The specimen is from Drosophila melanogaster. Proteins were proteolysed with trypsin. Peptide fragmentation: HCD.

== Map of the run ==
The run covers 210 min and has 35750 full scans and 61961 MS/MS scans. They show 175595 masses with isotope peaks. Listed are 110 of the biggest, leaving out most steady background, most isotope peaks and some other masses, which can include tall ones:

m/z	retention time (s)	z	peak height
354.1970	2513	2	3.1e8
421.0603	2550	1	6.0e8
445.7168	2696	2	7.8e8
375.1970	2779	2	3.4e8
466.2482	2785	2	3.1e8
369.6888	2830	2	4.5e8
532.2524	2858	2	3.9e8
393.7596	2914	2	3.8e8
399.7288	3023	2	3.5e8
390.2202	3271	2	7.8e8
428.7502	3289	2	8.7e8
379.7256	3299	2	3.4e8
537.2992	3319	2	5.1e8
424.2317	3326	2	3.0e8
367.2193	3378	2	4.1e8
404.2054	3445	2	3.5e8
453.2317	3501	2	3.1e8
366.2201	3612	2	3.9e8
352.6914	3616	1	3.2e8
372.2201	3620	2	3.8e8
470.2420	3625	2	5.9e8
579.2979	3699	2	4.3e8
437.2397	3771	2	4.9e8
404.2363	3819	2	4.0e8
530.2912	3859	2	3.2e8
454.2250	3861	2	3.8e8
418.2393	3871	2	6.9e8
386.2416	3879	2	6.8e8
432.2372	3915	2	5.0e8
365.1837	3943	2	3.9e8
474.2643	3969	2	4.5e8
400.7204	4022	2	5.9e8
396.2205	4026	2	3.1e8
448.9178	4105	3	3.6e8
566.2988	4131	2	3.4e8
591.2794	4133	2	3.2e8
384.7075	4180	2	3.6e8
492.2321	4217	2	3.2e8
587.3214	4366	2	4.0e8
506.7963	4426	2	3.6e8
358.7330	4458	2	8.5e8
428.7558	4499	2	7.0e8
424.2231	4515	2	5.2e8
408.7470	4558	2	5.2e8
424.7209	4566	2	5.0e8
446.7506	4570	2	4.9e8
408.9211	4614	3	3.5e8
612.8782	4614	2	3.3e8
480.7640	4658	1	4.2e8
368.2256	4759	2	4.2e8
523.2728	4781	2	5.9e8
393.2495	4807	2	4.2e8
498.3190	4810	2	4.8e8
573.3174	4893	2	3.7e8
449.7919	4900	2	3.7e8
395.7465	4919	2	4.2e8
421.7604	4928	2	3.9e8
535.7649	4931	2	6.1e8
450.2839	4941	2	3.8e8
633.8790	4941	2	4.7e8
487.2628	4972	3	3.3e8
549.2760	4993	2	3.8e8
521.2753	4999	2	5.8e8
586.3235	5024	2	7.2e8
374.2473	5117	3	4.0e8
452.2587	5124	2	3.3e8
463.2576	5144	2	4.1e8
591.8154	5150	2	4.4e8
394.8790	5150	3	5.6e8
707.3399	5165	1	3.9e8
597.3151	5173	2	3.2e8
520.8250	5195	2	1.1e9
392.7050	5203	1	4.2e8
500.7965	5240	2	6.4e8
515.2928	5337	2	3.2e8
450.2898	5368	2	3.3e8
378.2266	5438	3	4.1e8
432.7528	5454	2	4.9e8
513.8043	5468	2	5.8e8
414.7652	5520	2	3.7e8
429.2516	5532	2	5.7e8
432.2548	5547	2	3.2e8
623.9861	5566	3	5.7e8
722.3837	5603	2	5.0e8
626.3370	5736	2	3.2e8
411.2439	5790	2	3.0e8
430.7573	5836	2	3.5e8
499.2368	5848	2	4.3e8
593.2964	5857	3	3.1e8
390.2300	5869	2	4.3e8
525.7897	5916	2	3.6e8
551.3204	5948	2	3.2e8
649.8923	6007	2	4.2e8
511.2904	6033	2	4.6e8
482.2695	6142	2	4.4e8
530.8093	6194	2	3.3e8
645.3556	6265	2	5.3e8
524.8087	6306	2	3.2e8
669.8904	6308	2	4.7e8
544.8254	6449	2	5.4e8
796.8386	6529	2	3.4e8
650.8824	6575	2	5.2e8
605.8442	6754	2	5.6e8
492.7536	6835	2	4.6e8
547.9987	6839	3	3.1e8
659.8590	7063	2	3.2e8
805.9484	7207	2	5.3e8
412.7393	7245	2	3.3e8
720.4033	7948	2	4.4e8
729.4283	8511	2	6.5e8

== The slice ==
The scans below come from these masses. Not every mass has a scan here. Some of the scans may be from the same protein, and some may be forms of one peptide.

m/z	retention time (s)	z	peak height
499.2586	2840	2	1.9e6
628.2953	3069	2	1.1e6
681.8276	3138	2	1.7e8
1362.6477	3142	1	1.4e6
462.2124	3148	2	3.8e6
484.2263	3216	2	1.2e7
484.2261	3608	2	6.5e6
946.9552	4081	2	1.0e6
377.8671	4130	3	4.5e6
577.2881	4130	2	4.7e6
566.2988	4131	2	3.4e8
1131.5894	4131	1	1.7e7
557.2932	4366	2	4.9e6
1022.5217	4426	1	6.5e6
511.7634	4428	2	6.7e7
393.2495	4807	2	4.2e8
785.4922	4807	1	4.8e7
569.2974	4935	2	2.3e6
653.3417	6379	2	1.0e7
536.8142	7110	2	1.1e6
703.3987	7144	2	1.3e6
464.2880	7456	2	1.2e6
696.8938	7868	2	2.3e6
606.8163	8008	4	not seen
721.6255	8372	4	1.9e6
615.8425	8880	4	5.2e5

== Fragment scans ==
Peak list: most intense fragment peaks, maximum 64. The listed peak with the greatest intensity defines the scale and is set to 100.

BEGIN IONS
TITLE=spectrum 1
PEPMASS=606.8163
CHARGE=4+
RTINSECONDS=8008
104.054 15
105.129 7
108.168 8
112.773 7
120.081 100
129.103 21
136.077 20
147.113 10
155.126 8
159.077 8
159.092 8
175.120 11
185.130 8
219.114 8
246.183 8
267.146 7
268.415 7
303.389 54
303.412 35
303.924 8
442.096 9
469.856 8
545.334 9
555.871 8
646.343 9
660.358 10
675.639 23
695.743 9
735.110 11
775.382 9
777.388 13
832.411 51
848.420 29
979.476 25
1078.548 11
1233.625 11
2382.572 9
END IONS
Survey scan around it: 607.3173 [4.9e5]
Rank 1: KSTLTDMAIASGGIVFGDDADLVK
Match confidence: 0.99
Peak annotations: 104.05 [imm M] | 120.08 [imm F] | 129.10 [y1-H2O] | 147.11 [y1] | 159.08 [internal AS] | 159.09 [b3^2] | 185.13 [internal AI] | 246.18 [y2] | 545.33 [y5] | 646.34 [b6] | 660.36 [y6] | 775.38 [y7] | 777.39 [b7] | 832.41 [y8] | 848.42 [b8] | 979.48 [y9] | 1078.55 [y10] | 1233.63 [b13]

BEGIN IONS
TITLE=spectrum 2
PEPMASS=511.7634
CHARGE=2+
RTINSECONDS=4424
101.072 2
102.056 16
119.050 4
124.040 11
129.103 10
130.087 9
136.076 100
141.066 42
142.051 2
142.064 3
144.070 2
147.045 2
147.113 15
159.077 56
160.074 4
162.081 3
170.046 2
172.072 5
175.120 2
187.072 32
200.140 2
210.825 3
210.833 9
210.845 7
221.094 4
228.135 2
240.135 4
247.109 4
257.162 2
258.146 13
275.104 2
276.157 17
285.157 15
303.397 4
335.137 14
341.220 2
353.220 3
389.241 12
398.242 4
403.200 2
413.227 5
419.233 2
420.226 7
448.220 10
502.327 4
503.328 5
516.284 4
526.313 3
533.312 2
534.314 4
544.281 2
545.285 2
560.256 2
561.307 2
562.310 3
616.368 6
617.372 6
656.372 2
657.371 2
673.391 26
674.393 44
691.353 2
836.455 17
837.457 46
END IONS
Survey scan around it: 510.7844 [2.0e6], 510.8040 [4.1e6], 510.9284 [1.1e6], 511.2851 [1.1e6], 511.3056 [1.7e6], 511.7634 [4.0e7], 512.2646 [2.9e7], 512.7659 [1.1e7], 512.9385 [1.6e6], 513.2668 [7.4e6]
Rank 1: GEYGNLIEK
Match confidence: 0.99
Peak annotations: 102.06 [imm E] | 129.10 [y1-H2O] | 130.09 [y1-NH3] | 136.08 [imm Y] | 147.11 [y1] | 159.08 [a2] | 172.07 [internal GN] | 187.07 [b2] | 200.14 [internal NL-CO] | 221.09 [internal YG] | 228.14 [internal NL] | 258.15 [y2-H2O] | 276.16 [y2] | 285.16 [internal GNL] | 335.14 [internal YGN] | 341.22 [internal NLI] | 389.24 [y3] | 398.24 [internal GNLI] | 448.22 [internal YGNL] | 502.33 [y4] | 616.37 [y5] | 673.39 [y6] | 836.46 [y7]

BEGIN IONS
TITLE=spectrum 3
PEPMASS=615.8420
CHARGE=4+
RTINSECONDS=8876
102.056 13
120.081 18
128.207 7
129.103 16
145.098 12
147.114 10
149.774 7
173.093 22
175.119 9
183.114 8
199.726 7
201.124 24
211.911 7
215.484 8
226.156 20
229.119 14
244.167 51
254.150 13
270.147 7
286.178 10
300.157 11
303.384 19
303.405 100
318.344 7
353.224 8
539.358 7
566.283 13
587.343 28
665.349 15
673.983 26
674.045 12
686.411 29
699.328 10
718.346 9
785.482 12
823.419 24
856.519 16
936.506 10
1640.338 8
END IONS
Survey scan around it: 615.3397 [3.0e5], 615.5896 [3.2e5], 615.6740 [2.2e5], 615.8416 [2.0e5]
Rank 1: TAITDASGVASLLTTAEAVVTEIPK picked at isotope +2
Match confidence: 0.90
Peak annotations: 102.06 [imm E] | 129.10 [y1-H2O] | 145.10 [a2] | 147.11 [y1] | 173.09 [b2] | 226.16 [y2-H2O] | 244.17 [y2] | 286.18 [b3] | 300.16 [internal EAV] | 587.34 [y5] | 686.41 [y6] | 699.33 [b8-H2O] | 785.48 [y7] | 856.52 [y8]

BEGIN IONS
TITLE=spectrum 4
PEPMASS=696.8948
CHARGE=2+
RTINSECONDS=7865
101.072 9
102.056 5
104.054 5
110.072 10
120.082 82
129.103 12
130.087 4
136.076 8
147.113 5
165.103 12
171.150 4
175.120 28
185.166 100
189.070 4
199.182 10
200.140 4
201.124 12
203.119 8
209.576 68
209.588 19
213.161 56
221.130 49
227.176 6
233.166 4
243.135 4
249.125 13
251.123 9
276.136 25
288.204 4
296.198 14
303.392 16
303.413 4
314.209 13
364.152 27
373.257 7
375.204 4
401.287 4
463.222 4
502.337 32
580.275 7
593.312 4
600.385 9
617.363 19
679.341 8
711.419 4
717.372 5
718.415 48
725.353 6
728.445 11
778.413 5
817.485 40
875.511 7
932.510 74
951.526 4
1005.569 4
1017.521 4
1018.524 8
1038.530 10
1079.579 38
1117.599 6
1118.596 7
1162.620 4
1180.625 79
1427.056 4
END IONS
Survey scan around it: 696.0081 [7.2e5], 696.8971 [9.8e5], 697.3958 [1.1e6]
Rank 1: LVTFDVTDTLLR
Match confidence: 0.99
Peak annotations: 120.08 [imm F] | 175.12 [y1] | 185.17 [a2] | 199.18 [internal LL-CO] | 201.12 [internal VT] | 213.16 [b2] | 221.13 [internal TF-CO] | 227.18 [internal LL] | 249.13 [internal TF] | 288.20 [y2] | 296.20 [b3-H2O] | 314.21 [b3] | 364.15 [internal TFD] | 401.29 [y3] | 463.22 [internal VTFD] | 502.34 [y4] | 617.36 [y5] | 718.42 [y6] | 817.49 [y7] | 932.51 [y8] | 1079.58 [y9] | 1162.62 [y10-H2O] | 1180.63 [y10]

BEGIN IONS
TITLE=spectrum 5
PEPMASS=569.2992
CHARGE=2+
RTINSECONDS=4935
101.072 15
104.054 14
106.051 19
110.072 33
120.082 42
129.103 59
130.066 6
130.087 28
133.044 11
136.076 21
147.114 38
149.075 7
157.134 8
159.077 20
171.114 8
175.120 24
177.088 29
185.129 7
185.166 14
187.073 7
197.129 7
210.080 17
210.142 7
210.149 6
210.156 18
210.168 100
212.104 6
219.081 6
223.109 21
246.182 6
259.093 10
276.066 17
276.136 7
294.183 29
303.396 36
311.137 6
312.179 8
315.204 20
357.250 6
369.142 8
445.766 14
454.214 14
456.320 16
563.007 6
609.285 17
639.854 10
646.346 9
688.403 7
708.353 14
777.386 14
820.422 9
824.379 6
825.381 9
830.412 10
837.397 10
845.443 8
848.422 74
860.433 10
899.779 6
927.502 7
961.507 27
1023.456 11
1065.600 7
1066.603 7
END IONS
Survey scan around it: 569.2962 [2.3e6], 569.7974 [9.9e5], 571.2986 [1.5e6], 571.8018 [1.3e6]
Relative to scan 1, this peptide measures about 1286.65 Da lighter. Shared peaks include that scan's b6, b7 and b8.
Rank 1: KSTLTDMAIAS
Match confidence: 0.99
Peak annotations: 104.05 [imm M] | 106.05 [y1] | 159.08 [y2-H2O] | 177.09 [y2] | 646.35 [b6] | 777.39 [b7] | 820.42 [a8] | 830.41 [b8-H2O] | 848.42 [b8] | 961.51 [b9]

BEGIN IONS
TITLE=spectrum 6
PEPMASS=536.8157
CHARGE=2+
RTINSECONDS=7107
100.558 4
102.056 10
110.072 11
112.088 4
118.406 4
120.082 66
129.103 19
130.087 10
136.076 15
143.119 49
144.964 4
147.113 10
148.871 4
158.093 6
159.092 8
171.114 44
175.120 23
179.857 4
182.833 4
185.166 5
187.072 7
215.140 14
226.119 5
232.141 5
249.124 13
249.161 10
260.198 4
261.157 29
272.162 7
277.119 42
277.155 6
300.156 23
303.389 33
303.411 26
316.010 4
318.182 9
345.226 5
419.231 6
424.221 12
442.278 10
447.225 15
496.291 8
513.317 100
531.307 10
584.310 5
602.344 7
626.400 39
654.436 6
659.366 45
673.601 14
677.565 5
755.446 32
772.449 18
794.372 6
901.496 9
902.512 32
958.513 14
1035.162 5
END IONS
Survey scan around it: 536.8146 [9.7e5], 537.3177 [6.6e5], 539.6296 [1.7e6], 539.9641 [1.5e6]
Rank 1: GIFEIPLQR
Match confidence: 0.99
Peak annotations: 102.06 [imm E] | 112.09 [imm R-NH3] | 120.08 [imm F] | 143.12 [a2] | 158.09 [y1-NH3] | 171.11 [b2] | 175.12 [y1] | 249.12 [internal FE-CO] | 277.12 [internal FE] | 318.18 [b3] | 419.23 [a4] | 447.23 [b4] | 496.29 [y4-NH3] | 513.32 [y4] | 626.40 [y5] | 755.45 [y6] | 902.51 [y7]

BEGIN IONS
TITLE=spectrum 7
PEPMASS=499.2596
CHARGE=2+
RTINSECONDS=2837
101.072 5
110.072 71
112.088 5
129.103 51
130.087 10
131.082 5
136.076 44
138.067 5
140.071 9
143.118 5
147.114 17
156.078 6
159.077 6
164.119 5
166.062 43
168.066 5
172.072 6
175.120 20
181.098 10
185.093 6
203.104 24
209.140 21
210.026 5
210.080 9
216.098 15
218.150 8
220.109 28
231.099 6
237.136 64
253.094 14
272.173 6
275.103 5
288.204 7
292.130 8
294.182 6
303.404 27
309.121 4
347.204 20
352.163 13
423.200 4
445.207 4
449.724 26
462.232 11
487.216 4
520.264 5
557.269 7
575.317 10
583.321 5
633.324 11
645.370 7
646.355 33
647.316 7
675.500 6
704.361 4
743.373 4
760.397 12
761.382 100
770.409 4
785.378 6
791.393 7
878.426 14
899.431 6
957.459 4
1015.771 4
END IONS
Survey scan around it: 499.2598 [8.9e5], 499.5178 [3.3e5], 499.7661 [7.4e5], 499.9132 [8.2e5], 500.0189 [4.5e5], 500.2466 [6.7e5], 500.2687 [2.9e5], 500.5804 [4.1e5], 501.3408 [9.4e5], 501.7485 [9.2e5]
Rank 1: VHDALN[+0.9840]ATR
Match confidence: 0.99
Peak annotations: 110.07 [imm H] | 112.09 [imm R-NH3] | 175.12 [y1] | 209.14 [a2] | 237.14 [b2] | 253.09 [internal HD] | 347.20 [y3] | 352.16 [b3] | 423.20 [b4] | 445.21 [y4-NH3] | 449.72 [y8^2] | 462.23 [y4] | 575.32 [y5] | 646.36 [y6] | 743.37 [y7-H2O] | 761.38 [y7]

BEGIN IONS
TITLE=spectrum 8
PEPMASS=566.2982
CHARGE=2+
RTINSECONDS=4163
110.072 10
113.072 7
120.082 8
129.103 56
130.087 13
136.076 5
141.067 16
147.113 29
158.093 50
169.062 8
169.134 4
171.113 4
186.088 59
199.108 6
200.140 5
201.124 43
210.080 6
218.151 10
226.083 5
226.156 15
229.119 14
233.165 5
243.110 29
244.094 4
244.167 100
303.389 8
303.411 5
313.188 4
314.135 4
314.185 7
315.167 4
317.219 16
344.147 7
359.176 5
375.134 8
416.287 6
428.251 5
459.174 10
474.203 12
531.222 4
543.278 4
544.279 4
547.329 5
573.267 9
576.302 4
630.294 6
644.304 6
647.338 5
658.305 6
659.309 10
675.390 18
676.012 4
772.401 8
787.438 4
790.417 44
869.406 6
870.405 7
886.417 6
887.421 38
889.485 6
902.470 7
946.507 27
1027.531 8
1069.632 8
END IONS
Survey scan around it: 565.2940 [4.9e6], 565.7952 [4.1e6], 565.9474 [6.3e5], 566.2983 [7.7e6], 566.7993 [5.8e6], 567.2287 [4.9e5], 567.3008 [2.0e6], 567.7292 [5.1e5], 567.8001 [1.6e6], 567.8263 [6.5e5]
Rank 1: NAGVDGAMVVAK
Match confidence: 0.99
Peak annotations: 129.10 [y1-H2O] | 130.09 [y1-NH3] | 147.11 [y1] | 158.09 [a2] | 169.06 [b2-NH3] | 171.11 [internal VA] | 186.09 [b2] | 200.14 [y2-H2O] | 201.12 [y2-NH3] | 218.15 [y2] | 226.08 [b3-NH3] | 243.11 [b3] | 244.09 [internal DGA] | 317.22 [y3] | 359.18 [internal GAMV] | 375.13 [internal DGAM] | 416.29 [y4] | 547.33 [y5] | 675.39 [y7] | 772.40 [y8-H2O] | 790.42 [y8] | 889.49 [y9] | 946.51 [y10]

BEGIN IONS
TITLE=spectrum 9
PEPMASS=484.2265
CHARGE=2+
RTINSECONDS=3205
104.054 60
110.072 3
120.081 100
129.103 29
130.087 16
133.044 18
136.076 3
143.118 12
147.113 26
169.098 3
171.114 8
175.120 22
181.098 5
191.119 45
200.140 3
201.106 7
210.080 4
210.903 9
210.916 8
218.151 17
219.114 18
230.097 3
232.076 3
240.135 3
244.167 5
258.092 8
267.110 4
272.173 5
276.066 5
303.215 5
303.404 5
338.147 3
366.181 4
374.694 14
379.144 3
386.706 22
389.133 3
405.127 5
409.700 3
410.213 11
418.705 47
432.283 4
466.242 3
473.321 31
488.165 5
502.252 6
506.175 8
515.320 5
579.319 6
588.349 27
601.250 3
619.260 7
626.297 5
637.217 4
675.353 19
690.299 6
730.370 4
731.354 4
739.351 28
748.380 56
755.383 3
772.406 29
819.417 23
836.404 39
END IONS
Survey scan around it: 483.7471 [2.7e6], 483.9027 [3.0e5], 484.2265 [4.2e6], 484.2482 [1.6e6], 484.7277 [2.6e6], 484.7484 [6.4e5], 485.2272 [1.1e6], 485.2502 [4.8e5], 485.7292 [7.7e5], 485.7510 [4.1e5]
Rank 1: MPC[+57.0215]M[+15.9949]TIAK
Match confidence: 0.99
Peak annotations: 104.05 [imm M] | 129.10 [y1-H2O] | 130.09 [y1-NH3] | 133.04 [imm C(cam)] | 147.11 [y1] | 200.14 [y2-H2O] | 201.11 [a2] | 218.15 [y2] | 386.71 [y7-CH4SO^2] | 389.13 [b3] | 405.13 [internal PC[+57.0215]M[+15.9949]] | 409.70 [y7-H2O^2] | 418.71 [y7^2] | 432.28 [y4] | 506.18 [internal PC[+57.0215]M[+15.9949]T] | 515.32 [y5-CH4SO] | 579.32 [y5] | 619.26 [internal PC[+57.0215]M[+15.9949]TI] | 637.22 [b5] | 675.35 [y6-CH4SO] | 690.30 [internal PC[+57.0215]M[+15.9949]TIA] | 739.35 [y6] | 772.41 [y7-CH4SO] | 836.40 [y7]

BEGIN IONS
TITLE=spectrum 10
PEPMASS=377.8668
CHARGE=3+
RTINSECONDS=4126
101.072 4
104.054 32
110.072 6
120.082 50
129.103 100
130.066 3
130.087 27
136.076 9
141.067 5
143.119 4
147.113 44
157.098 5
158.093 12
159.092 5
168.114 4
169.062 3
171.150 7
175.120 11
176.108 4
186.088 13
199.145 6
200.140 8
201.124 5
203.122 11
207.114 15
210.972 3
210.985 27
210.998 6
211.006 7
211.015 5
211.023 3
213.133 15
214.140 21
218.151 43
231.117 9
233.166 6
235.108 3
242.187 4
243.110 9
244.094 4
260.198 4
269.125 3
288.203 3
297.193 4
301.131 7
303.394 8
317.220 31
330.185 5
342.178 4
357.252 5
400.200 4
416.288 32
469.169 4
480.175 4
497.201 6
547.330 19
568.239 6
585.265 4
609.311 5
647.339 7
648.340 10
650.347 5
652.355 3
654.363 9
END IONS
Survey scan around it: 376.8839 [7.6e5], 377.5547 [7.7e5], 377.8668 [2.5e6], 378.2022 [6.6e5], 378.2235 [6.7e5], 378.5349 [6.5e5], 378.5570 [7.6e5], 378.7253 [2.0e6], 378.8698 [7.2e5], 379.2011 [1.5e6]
The same neutral mass as scan 8, at another charge. Shared peaks include that scan's b2, b3, y1, y2, y3, y4 and y5.
Rank 1: NAGVDGAMVVAK
Match confidence: 0.99
Peak annotations: 104.05 [imm M] | 129.10 [y1-H2O] | 130.09 [y1-NH3] | 147.11 [y1] | 158.09 [a2] | 169.06 [b2-NH3] | 186.09 [b2] | 200.14 [y2-H2O] | 201.12 [y2-NH3] | 218.15 [y2] | 243.11 [b3] | 244.09 [internal DGA] | 317.22 [y3] | 330.19 [internal MVV] | 342.18 [b4] | 416.29 [y4] | 497.20 [b6-NH3] | 547.33 [y5] | 568.24 [b7-NH3] | 585.27 [b7]

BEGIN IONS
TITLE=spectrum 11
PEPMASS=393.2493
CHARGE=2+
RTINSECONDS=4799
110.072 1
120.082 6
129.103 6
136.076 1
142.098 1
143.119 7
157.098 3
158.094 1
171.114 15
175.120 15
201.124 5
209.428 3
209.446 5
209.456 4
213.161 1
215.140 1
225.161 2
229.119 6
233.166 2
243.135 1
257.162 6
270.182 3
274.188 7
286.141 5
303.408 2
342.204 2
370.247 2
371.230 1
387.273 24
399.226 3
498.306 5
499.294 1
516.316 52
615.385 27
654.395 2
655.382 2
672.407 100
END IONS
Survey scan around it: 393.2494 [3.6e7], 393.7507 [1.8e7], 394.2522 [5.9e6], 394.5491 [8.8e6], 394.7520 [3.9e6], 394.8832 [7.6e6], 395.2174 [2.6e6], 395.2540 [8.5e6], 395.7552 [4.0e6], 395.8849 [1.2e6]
Rank 1: LGVEIVR
Match confidence: 0.99
Peak annotations: 129.10 [internal GV-CO] | 143.12 [a2] | 157.10 [internal GV] | 158.09 [y1-NH3] | 171.11 [b2] | 175.12 [y1] | 201.12 [internal VE-CO] | 213.16 [internal IV] | 215.14 [internal EI-CO] | 229.12 [internal VE] | 243.14 [internal EI] | 257.16 [y2-NH3] | 270.18 [b3] | 274.19 [y2] | 286.14 [internal GVE] | 342.20 [internal VEI] | 370.25 [y3-NH3] | 371.23 [a4] | 387.27 [y3] | 399.23 [b4] | 498.31 [y4-H2O] | 499.29 [y4-NH3] | 516.32 [y4] | 615.39 [y5] | 654.40 [y6-H2O] | 655.38 [y6-NH3] | 672.41 [y6]

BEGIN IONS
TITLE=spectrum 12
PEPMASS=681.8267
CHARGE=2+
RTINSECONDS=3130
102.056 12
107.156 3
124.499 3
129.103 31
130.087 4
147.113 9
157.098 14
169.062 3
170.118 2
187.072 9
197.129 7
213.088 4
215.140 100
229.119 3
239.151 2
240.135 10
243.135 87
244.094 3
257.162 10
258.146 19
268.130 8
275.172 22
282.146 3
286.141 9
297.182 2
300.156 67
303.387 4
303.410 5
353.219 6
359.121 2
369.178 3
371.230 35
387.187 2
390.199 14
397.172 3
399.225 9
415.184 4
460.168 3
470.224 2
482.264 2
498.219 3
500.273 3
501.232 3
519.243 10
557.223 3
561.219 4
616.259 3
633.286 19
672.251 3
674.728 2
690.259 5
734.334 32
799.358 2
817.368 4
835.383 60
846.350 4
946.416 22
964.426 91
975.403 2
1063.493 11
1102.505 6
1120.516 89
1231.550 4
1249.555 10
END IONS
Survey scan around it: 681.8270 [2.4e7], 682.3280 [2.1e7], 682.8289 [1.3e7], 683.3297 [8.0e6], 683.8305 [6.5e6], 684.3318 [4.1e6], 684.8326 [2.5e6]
Rank 1: LEGVETTNEDQK
Match confidence: 0.99
Peak annotations: 102.06 [imm E] | 129.10 [y1-H2O] | 130.09 [y1-NH3] | 147.11 [y1] | 157.10 [internal GV] | 169.06 [internal EG-H2O] | 187.07 [internal EG] | 215.14 [a2] | 229.12 [internal VE] | 243.14 [b2] | 244.09 [internal NE] | 257.16 [y2-H2O] | 258.15 [y2-NH3] | 268.13 [internal EGV-H2O] | 275.17 [y2] | 282.15 [b3-H2O] | 286.14 [internal EGV] | 300.16 [b3] | 359.12 [internal NED] | 371.23 [a4] | 387.19 [internal GVET] | 390.20 [y3] | 399.23 [b4] | 415.18 [internal EGVE] | 460.17 [internal TNED] | 501.23 [y4-H2O] | 519.24 [y4] | 616.26 [y5-NH3] | 633.29 [y5] | 734.33 [y6] | 817.37 [y7-H2O] | 835.38 [y7] | 946.42 [y8-H2O] | 964.43 [y8] | 1063.49 [y9] | 1102.51 [y10-H2O] | 1120.52 [y10] | 1231.55 [y11-H2O] | 1249.56 [y11]

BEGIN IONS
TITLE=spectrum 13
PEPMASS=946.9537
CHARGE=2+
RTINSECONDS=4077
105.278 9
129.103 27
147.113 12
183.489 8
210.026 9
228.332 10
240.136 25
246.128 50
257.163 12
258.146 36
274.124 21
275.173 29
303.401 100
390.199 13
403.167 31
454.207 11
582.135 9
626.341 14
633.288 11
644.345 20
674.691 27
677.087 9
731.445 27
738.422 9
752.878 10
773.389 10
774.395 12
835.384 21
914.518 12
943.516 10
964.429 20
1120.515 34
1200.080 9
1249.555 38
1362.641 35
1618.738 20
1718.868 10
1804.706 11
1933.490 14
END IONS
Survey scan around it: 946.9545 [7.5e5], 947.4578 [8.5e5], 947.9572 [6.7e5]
Against scan 12, this peptide measures about 530.25 Da heavier. Shared peaks include scan 12's y1, y2, y3, y5, y7, y8, y10 and y11. Moved by the same mass: scan 12's b2 to 773.39 (b6 here).
Rank 1: C[+57.0215]IEKLEGVETTNEDQK
Match confidence: 0.99
Peak annotations: 129.10 [y1-H2O] | 147.11 [y1] | 246.13 [a2] | 257.16 [y2-H2O] | 258.15 [y2-NH3] | 274.12 [b2] | 275.17 [y2] | 390.20 [y3] | 403.17 [b3] | 626.34 [b5-H2O] | 633.29 [y5] | 644.35 [b5] | 773.39 [b6] | 835.38 [y7] | 964.43 [y8] | 1120.52 [y10] | 1249.56 [y11] | 1362.64 [y12] | 1618.74 [b14]

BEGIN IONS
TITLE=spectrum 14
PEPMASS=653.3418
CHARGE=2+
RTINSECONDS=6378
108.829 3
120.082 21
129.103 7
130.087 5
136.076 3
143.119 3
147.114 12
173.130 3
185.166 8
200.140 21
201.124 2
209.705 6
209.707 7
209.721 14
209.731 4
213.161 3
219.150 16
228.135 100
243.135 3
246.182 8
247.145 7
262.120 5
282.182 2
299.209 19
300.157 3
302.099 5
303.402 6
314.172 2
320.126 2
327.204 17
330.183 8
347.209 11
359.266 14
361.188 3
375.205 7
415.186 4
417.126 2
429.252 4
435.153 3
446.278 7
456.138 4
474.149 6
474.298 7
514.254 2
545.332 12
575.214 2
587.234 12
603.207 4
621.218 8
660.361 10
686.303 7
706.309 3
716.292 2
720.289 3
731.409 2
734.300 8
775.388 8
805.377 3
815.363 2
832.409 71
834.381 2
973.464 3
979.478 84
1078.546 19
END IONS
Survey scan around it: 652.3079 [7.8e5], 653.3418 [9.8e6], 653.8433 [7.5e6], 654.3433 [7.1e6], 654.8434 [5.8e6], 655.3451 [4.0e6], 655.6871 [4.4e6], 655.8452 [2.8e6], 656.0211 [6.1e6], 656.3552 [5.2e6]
Relative to scan 1, the neutral mass is about 1118.57 Da lighter. Shared peaks include scan 1's y1, y2, y5, y6, y7, y8, y9 and y10.
Rank 1: GGIVFGDDADLVK
Match confidence: 0.99
Peak annotations: 120.08 [imm F] | 129.10 [y1-H2O] | 130.09 [y1-NH3] | 147.11 [y1] | 185.17 [internal IV-CO] | 200.14 [a3] | 213.16 [internal IV] | 219.15 [internal VF-CO] | 228.14 [b3] | 246.18 [y2] | 247.15 [internal VF] | 299.21 [a4] | 300.16 [internal ADL] | 302.10 [internal DDA] | 320.13 [internal FGD] | 327.20 [b4] | 359.27 [y3] | 415.19 [internal DADL] | 417.13 [internal DDAD] | 435.15 [internal FGDD] | 474.30 [y4] | 545.33 [y5] | 660.36 [y6] | 775.39 [y7] | 832.41 [y8] | 979.48 [y9] | 1078.55 [y10]

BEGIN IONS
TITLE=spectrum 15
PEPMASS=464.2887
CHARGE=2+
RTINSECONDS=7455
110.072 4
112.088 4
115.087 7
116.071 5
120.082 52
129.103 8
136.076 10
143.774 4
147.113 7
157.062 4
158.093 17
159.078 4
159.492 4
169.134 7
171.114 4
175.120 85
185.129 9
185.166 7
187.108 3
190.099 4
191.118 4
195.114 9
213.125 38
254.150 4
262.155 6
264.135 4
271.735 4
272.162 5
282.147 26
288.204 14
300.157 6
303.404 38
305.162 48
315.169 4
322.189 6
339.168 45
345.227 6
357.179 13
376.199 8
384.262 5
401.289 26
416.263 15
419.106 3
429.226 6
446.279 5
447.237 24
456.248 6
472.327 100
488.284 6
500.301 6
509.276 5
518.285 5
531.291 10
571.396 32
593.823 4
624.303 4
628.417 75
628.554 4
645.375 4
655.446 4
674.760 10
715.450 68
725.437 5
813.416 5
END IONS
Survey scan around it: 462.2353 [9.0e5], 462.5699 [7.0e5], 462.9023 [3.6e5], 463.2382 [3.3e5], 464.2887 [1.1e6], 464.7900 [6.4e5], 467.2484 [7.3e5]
Rank 1: [+27.9949]-LASGVALLR
Match confidence: 0.90
Peak annotations: 112.09 [imm R-NH3] | 158.09 [y1-NH3] | 159.08 [internal AS] | 171.11 [internal VA] | 175.12 [y1] | 185.13 [a2] | 195.11 [b2-H2O] | 213.13 [b2] | 272.16 [a3] | 282.15 [b3-H2O] | 288.20 [y2] | 300.16 [b3] | 315.17 [internal ASGV] | 339.17 [b4-H2O] | 357.18 [b4] | 384.26 [y3-NH3] | 401.29 [y3] | 456.25 [b5] | 472.33 [y4] | 509.28 [b6-H2O] | 571.40 [y5] | 628.42 [y6] | 715.45 [y7]

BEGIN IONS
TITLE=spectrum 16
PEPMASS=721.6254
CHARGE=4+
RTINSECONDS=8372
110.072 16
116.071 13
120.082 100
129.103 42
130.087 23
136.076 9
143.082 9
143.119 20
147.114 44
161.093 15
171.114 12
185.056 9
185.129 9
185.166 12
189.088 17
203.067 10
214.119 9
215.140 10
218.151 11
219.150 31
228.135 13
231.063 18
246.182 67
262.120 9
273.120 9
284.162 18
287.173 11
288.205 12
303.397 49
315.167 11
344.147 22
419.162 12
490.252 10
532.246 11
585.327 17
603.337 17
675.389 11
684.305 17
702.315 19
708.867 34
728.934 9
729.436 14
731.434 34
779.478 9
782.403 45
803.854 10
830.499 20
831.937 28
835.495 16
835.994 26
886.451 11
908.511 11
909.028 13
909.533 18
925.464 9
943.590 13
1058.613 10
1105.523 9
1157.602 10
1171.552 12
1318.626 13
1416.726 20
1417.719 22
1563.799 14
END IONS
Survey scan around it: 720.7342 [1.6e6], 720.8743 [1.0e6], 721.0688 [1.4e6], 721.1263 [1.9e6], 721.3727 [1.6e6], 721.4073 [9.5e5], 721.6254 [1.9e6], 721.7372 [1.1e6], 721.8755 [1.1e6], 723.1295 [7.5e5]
Rank 1: STLTDMAIASGGIVFGDDADLVKLEDVK picked at isotope +3
Match confidence: 0.90
Peak annotations: 120.08 [imm F] | 129.10 [y1-H2O] | 130.09 [y1-NH3] | 143.12 [internal GI-CO] | 147.11 [y1] | 161.09 [a2] | 171.11 [internal GI] | 185.13 [internal AI] | 189.09 [b2] | 203.07 [internal DD-CO] | 215.14 [internal TL] | 228.14 [internal GGI] | 231.06 [internal DD] | 246.18 [y2] | 273.12 [internal ASGG] | 284.16 [b3-H2O] | 315.17 [internal SGGI] | 344.15 [internal EDV] | 419.16 [internal TDMA] | 490.25 [y4] | 585.33 [y5-H2O] | 603.34 [y5] | 702.32 [b7-H2O] | 708.87 [y13^2] | 731.43 [y6] | 782.40 [y14^2] | 830.50 [y7] | 831.94 [y15^2] | 943.59 [y8] | 1058.61 [y9] | 1105.52 [b12] | 1416.73 [y13] | 1417.72 [y13 M+1] | 1563.80 [y14]

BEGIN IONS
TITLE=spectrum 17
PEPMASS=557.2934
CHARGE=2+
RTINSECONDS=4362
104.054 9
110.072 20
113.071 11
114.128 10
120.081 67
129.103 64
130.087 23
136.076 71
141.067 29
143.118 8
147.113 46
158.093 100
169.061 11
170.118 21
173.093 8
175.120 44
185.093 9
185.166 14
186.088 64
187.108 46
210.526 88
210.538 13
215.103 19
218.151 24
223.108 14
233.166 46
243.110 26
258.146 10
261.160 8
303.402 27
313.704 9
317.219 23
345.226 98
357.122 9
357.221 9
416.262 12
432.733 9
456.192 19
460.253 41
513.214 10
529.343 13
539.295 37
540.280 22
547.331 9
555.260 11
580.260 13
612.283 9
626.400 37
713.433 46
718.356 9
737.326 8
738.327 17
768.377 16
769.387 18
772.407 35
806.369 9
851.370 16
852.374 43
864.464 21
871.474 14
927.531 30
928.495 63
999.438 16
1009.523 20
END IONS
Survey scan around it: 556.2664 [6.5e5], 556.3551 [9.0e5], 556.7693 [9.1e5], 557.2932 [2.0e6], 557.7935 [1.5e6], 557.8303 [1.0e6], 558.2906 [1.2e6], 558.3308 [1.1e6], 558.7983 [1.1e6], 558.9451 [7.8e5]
Relative to scan 10, the neutral mass is about 18.01 Da lighter. The peaks in common include that scan's b2, b3, y1, y2, y3 and y5.
Rank 1: NAGVD[-18.0106]GAMVVAK
Match confidence: 0.85
Other candidates: anything else, 0.15
Peak annotations: 104.05 [imm M] | 129.10 [y1-H2O] | 130.09 [y1-NH3] | 147.11 [y1] | 158.09 [a2] | 169.06 [b2-NH3] | 186.09 [b2] | 218.15 [y2] | 243.11 [b3] | 317.22 [y3] | 357.12 [internal D[-18.0106]GAM] | 547.33 [y5] | 772.41 [y8] | 871.47 [y9] | 928.50 [y10]

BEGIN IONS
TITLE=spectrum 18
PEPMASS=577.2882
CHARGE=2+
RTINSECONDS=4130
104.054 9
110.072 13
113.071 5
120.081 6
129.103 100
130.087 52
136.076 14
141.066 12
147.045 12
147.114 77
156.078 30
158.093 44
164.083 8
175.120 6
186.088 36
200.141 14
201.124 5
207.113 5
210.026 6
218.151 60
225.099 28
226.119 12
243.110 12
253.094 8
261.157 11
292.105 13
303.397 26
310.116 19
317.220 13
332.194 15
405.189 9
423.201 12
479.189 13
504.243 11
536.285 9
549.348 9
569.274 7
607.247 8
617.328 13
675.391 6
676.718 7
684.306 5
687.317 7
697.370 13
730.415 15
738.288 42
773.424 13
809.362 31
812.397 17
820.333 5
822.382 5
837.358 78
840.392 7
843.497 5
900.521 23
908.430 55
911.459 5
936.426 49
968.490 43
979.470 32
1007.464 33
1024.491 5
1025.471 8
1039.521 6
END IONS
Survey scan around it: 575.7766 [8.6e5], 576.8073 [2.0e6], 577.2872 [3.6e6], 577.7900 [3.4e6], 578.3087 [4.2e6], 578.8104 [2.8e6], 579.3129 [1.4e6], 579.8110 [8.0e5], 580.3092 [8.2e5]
Compared with scan 8, this peptide measures about 21.98 Da heavier. The peaks in common include scan 8's b2, b3, y1, y2, y3 and y7. Moved by the same mass: that scan's y8 to 812.40, y9 to 911.46, y10 to 968.49.
Rank 1: NAGVDGAMVVAK with a sodium ion in place of a proton (+21.982 Da) (unlocalised)
Match confidence: 0.90
Peak annotations: 104.05 [imm M] | 129.10 [y1-H2O] | 130.09 [y1-NH3] | 147.11 [y1] | 158.09 [a2] | 186.09 [b2] | 200.14 [y2-H2O] | 201.12 [y2-NH3] | 218.15 [y2] | 225.10 [b3-H2O] | 243.11 [b3] | 317.22 [y3] | 479.19 [b5] | 607.25 [b7] | 675.39 [y7] | 738.29 [b8] | 809.36 [a9] | 812.40 [y8] | 820.33 [b9-NH3] | 837.36 [b9] | 908.43 [a10] | 911.46 [y9] | 936.43 [b10] | 968.49 [y10] | 979.47 [a11] | 1007.46 [b11] | 1039.52 [y11]

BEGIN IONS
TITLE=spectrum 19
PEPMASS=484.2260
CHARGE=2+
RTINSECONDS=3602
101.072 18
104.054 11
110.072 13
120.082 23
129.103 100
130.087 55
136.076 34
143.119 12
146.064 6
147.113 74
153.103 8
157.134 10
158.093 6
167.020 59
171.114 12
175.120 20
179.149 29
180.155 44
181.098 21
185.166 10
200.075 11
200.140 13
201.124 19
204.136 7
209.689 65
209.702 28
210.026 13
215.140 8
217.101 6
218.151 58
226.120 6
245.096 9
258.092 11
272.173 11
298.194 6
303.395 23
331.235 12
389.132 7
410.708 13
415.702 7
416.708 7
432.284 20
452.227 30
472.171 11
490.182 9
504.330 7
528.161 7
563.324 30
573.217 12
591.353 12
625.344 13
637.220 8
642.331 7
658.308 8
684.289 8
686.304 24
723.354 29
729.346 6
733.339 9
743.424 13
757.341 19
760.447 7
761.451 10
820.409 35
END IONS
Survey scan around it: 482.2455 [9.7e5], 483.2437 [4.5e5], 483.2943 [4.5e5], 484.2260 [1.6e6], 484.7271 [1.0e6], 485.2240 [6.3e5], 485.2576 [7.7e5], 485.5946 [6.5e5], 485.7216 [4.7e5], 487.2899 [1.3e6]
The same precursor as scan 9, but 7 min later. A modification may sit on another residue here, which would move the fragments between the two sites. Shared peaks include that scan's b5, y1, y2 and y4.
Rank 1: M[+15.9949]PC[+57.0215]MTIAK
Match confidence: 0.99
Peak annotations: 104.05 [imm M] | 129.10 [y1-H2O] | 130.09 [y1-NH3] | 147.11 [y1] | 181.10 [b2-CH4SO] | 200.14 [y2-H2O] | 201.12 [y2-NH3] | 217.10 [a2] | 218.15 [y2] | 245.10 [b2] | 331.24 [y3] | 389.13 [internal PC[+57.0215]M] | 410.71 [y7^2] | 432.28 [y4] | 452.23 [precursor-CH4SO^2] | 472.17 [b4-CH4SO] | 490.18 [internal PC[+57.0215]MT] | 563.32 [y5] | 573.22 [b5-CH4SO] | 637.22 [b5] | 686.30 [b6-CH4SO] | 723.35 [y6] | 757.34 [b7-CH4SO] | 820.41 [y7]

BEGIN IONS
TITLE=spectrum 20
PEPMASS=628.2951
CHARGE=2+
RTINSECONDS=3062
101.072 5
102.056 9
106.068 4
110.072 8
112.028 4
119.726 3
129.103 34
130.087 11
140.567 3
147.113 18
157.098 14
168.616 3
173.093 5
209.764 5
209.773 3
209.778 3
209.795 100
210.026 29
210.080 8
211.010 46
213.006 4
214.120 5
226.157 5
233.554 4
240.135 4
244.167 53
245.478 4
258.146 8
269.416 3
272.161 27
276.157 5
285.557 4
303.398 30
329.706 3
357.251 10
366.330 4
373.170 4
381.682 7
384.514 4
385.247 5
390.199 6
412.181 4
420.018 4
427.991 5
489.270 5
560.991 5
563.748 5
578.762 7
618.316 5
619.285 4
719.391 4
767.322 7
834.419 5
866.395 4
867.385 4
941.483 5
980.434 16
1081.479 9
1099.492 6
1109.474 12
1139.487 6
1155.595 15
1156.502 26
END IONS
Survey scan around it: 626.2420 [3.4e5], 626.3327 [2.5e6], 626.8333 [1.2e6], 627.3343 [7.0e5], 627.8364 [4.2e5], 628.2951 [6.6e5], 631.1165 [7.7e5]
Rank 1: VGGSSEVEVNEK with a sodium ion in place of a proton (+21.982 Da) (unlocalised)
Match confidence: 0.90
Peak annotations: 102.06 [imm E] | 129.10 [a2] | 130.09 [y1-NH3] | 147.11 [y1] | 157.10 [b2] | 214.12 [b3] | 258.15 [y2-H2O] | 276.16 [y2] | 373.17 [y3-NH3] | 390.20 [y3] | 489.27 [y4] | 578.76 [y11^2] | 618.32 [y5] | 619.29 [precursor-H2O^2] | 767.32 [b8] | 866.40 [b9] | 980.43 [b10] | 1081.48 [y10-H2O] | 1099.49 [y10] | 1109.47 [b11] | 1139.49 [y11-NH3]

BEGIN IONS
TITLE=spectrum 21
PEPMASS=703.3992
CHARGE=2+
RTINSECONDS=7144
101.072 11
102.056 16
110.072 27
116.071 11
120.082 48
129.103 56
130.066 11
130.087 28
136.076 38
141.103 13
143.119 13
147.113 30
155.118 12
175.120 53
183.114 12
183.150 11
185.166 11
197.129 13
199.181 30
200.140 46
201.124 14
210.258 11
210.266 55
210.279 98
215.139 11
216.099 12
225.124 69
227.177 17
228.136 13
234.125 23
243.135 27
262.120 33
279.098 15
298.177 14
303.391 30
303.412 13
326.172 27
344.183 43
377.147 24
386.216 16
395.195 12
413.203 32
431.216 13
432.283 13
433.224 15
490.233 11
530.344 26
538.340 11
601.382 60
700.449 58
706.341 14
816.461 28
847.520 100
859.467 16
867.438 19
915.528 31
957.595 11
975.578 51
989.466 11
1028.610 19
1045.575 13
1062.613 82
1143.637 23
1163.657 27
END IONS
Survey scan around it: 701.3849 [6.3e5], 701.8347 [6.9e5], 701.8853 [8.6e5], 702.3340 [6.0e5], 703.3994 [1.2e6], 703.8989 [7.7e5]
Rank 1: [+42.0106]-SLTSQFVANLKR
Match confidence: 0.99
Peak annotations: 101.07 [imm Q] | 102.06 [a1] | 120.08 [imm F] | 175.12 [y1] | 200.14 [internal NL-CO] | 215.14 [a2] | 216.10 [internal SQ] | 225.12 [b2-H2O] | 228.14 [internal NL] | 243.14 [b2] | 326.17 [b3-H2O] | 344.18 [b3] | 413.20 [b4-H2O] | 431.22 [b4] | 530.34 [y4] | 601.38 [y5] | 700.45 [y6] | 706.34 [b6] | 847.52 [y7] | 975.58 [y8] | 1045.58 [y9-NH3] | 1062.61 [y9] | 1163.66 [y10]
Another precursor seems to contribute: NFDIVLSAQEIR, charge 2, m/z 702.88; its peaks: 262.12 [b2] | 377.15 [b3] | 490.23 [b4] | 816.46 [y7] | 915.53 [y8] | 1028.61 [y9] | 1143.64 [y10]

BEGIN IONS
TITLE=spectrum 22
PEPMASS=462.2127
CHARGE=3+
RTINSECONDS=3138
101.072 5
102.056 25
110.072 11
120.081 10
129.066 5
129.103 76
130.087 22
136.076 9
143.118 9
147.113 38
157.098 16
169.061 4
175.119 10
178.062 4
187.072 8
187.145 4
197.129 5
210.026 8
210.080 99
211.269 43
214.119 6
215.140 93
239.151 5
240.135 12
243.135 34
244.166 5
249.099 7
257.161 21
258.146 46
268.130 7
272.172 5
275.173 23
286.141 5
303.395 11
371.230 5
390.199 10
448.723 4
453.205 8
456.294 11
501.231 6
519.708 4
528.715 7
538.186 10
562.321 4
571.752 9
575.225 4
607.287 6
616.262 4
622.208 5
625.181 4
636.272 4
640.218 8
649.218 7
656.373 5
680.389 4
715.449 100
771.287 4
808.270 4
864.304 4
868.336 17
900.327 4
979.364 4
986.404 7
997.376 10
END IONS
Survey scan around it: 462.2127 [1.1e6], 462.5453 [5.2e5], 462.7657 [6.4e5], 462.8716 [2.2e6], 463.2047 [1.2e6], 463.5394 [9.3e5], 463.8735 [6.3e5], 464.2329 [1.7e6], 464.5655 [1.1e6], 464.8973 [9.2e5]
Against scan 12, the neutral mass is about 21.98 Da heavier. Recurring here: scan 12's b2, y1, y2 and y3. Shifted by that mass: scan 12's y8 to 986.40.
Rank 1: LEGVETTNEDQK + a sodium ion in place of a proton (+21.982 Da) (site open)
Match confidence: 0.90
Peak annotations: 101.07 [imm Q] | 102.06 [imm E] | 129.10 [y1-H2O] | 130.09 [y1-NH3] | 147.11 [y1] | 215.14 [a2] | 243.14 [b2] | 257.16 [y2-H2O] | 258.15 [y2-NH3] | 268.13 [internal EGV-H2O] | 275.17 [y2] | 286.14 [internal EGV] | 390.20 [y3] | 571.75 [y10^2] | 636.27 [y11^2] | 986.40 [y8]

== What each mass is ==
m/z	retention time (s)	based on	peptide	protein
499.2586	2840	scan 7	VHDALN[+0.9840]ATR	Hsp60A
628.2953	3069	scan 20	VGGSSEVEVNEK, carrying a sodium ion in place of a proton (+21.982 Da) at an undetermined site	Hsp60A
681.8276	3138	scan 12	LEGVETTNEDQK	Hsp60A
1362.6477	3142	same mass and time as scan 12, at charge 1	LEGVETTNEDQK	Hsp60A
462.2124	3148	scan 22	LEGVETTNEDQK + a sodium ion in place of a proton (+21.982 Da) (site open)	Hsp60A
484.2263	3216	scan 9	MPC[+57.0215]M[+15.9949]TIAK	Hsp60A
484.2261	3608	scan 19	M[+15.9949]PC[+57.0215]MTIAK	Hsp60A
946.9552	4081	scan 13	C[+57.0215]IEKLEGVETTNEDQK	Hsp60A
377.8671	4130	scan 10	NAGVDGAMVVAK	Hsp60A (or a close relative)
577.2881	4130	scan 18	NAGVDGAMVVAK with a sodium ion in place of a proton (+21.982 Da); the site is not settled	Hsp60A (or a close relative)
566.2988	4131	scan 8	NAGVDGAMVVAK	Hsp60A (or a close relative)
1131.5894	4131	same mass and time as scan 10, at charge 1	NAGVDGAMVVAK	Hsp60A (or a close relative)
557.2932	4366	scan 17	NAGVD[-18.0106]GAMVVAK	Hsp60A (or a close relative)
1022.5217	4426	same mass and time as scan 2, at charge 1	GEYGNLIEK	Hsp60A
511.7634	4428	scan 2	GEYGNLIEK	Hsp60A
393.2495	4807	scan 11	LGVEIVR	Hsp60A
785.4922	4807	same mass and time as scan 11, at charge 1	LGVEIVR	Hsp60A
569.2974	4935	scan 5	KSTLTDMAIAS	Hsp60A
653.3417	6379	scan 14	GGIVFGDDADLVK	Hsp60A
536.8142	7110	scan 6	GIFEIPLQR	IP08228p (Q4V6J9)
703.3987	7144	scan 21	[+42.0106]-SLTSQFVANLKR	IP08228p (Q4V6J9)
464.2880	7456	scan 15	[+27.9949]-LASGVALLR	Hsp60A
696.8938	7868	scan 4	LVTFDVTDTLLR	IP08228p (Q4V6J9)
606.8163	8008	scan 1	KSTLTDMAIASGGIVFGDDADLVK	Hsp60A
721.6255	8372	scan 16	STLTDMAIASGGIVFGDDADLVKLEDVK picked at isotope +3	Hsp60A
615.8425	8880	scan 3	TAITDASGVASLLTTAEAVVTEIPK picked at isotope +2	Hsp60A

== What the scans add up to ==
- Scans 1, 2, 3, 5, 7, 8, 9, 10, 11, 12, 13, 14, 15, 16, 17, 18, 19, 20 and 22: 14 peptides of Heat shock protein 60A (Hsp60A, O02649). These scans cover residues 306-334, 393-413, 417-425, 443-465, 470-489, 504-512 and 523-547 of its 573 residues. 1 of the peptides could also come from a close relative.
- Scans 4, 6 and 21: 3 peptides of IP08228p (CG15912, Q4V6J9). These scans cover residues 3-14, 17-28 and 181-189 of its 247 residues.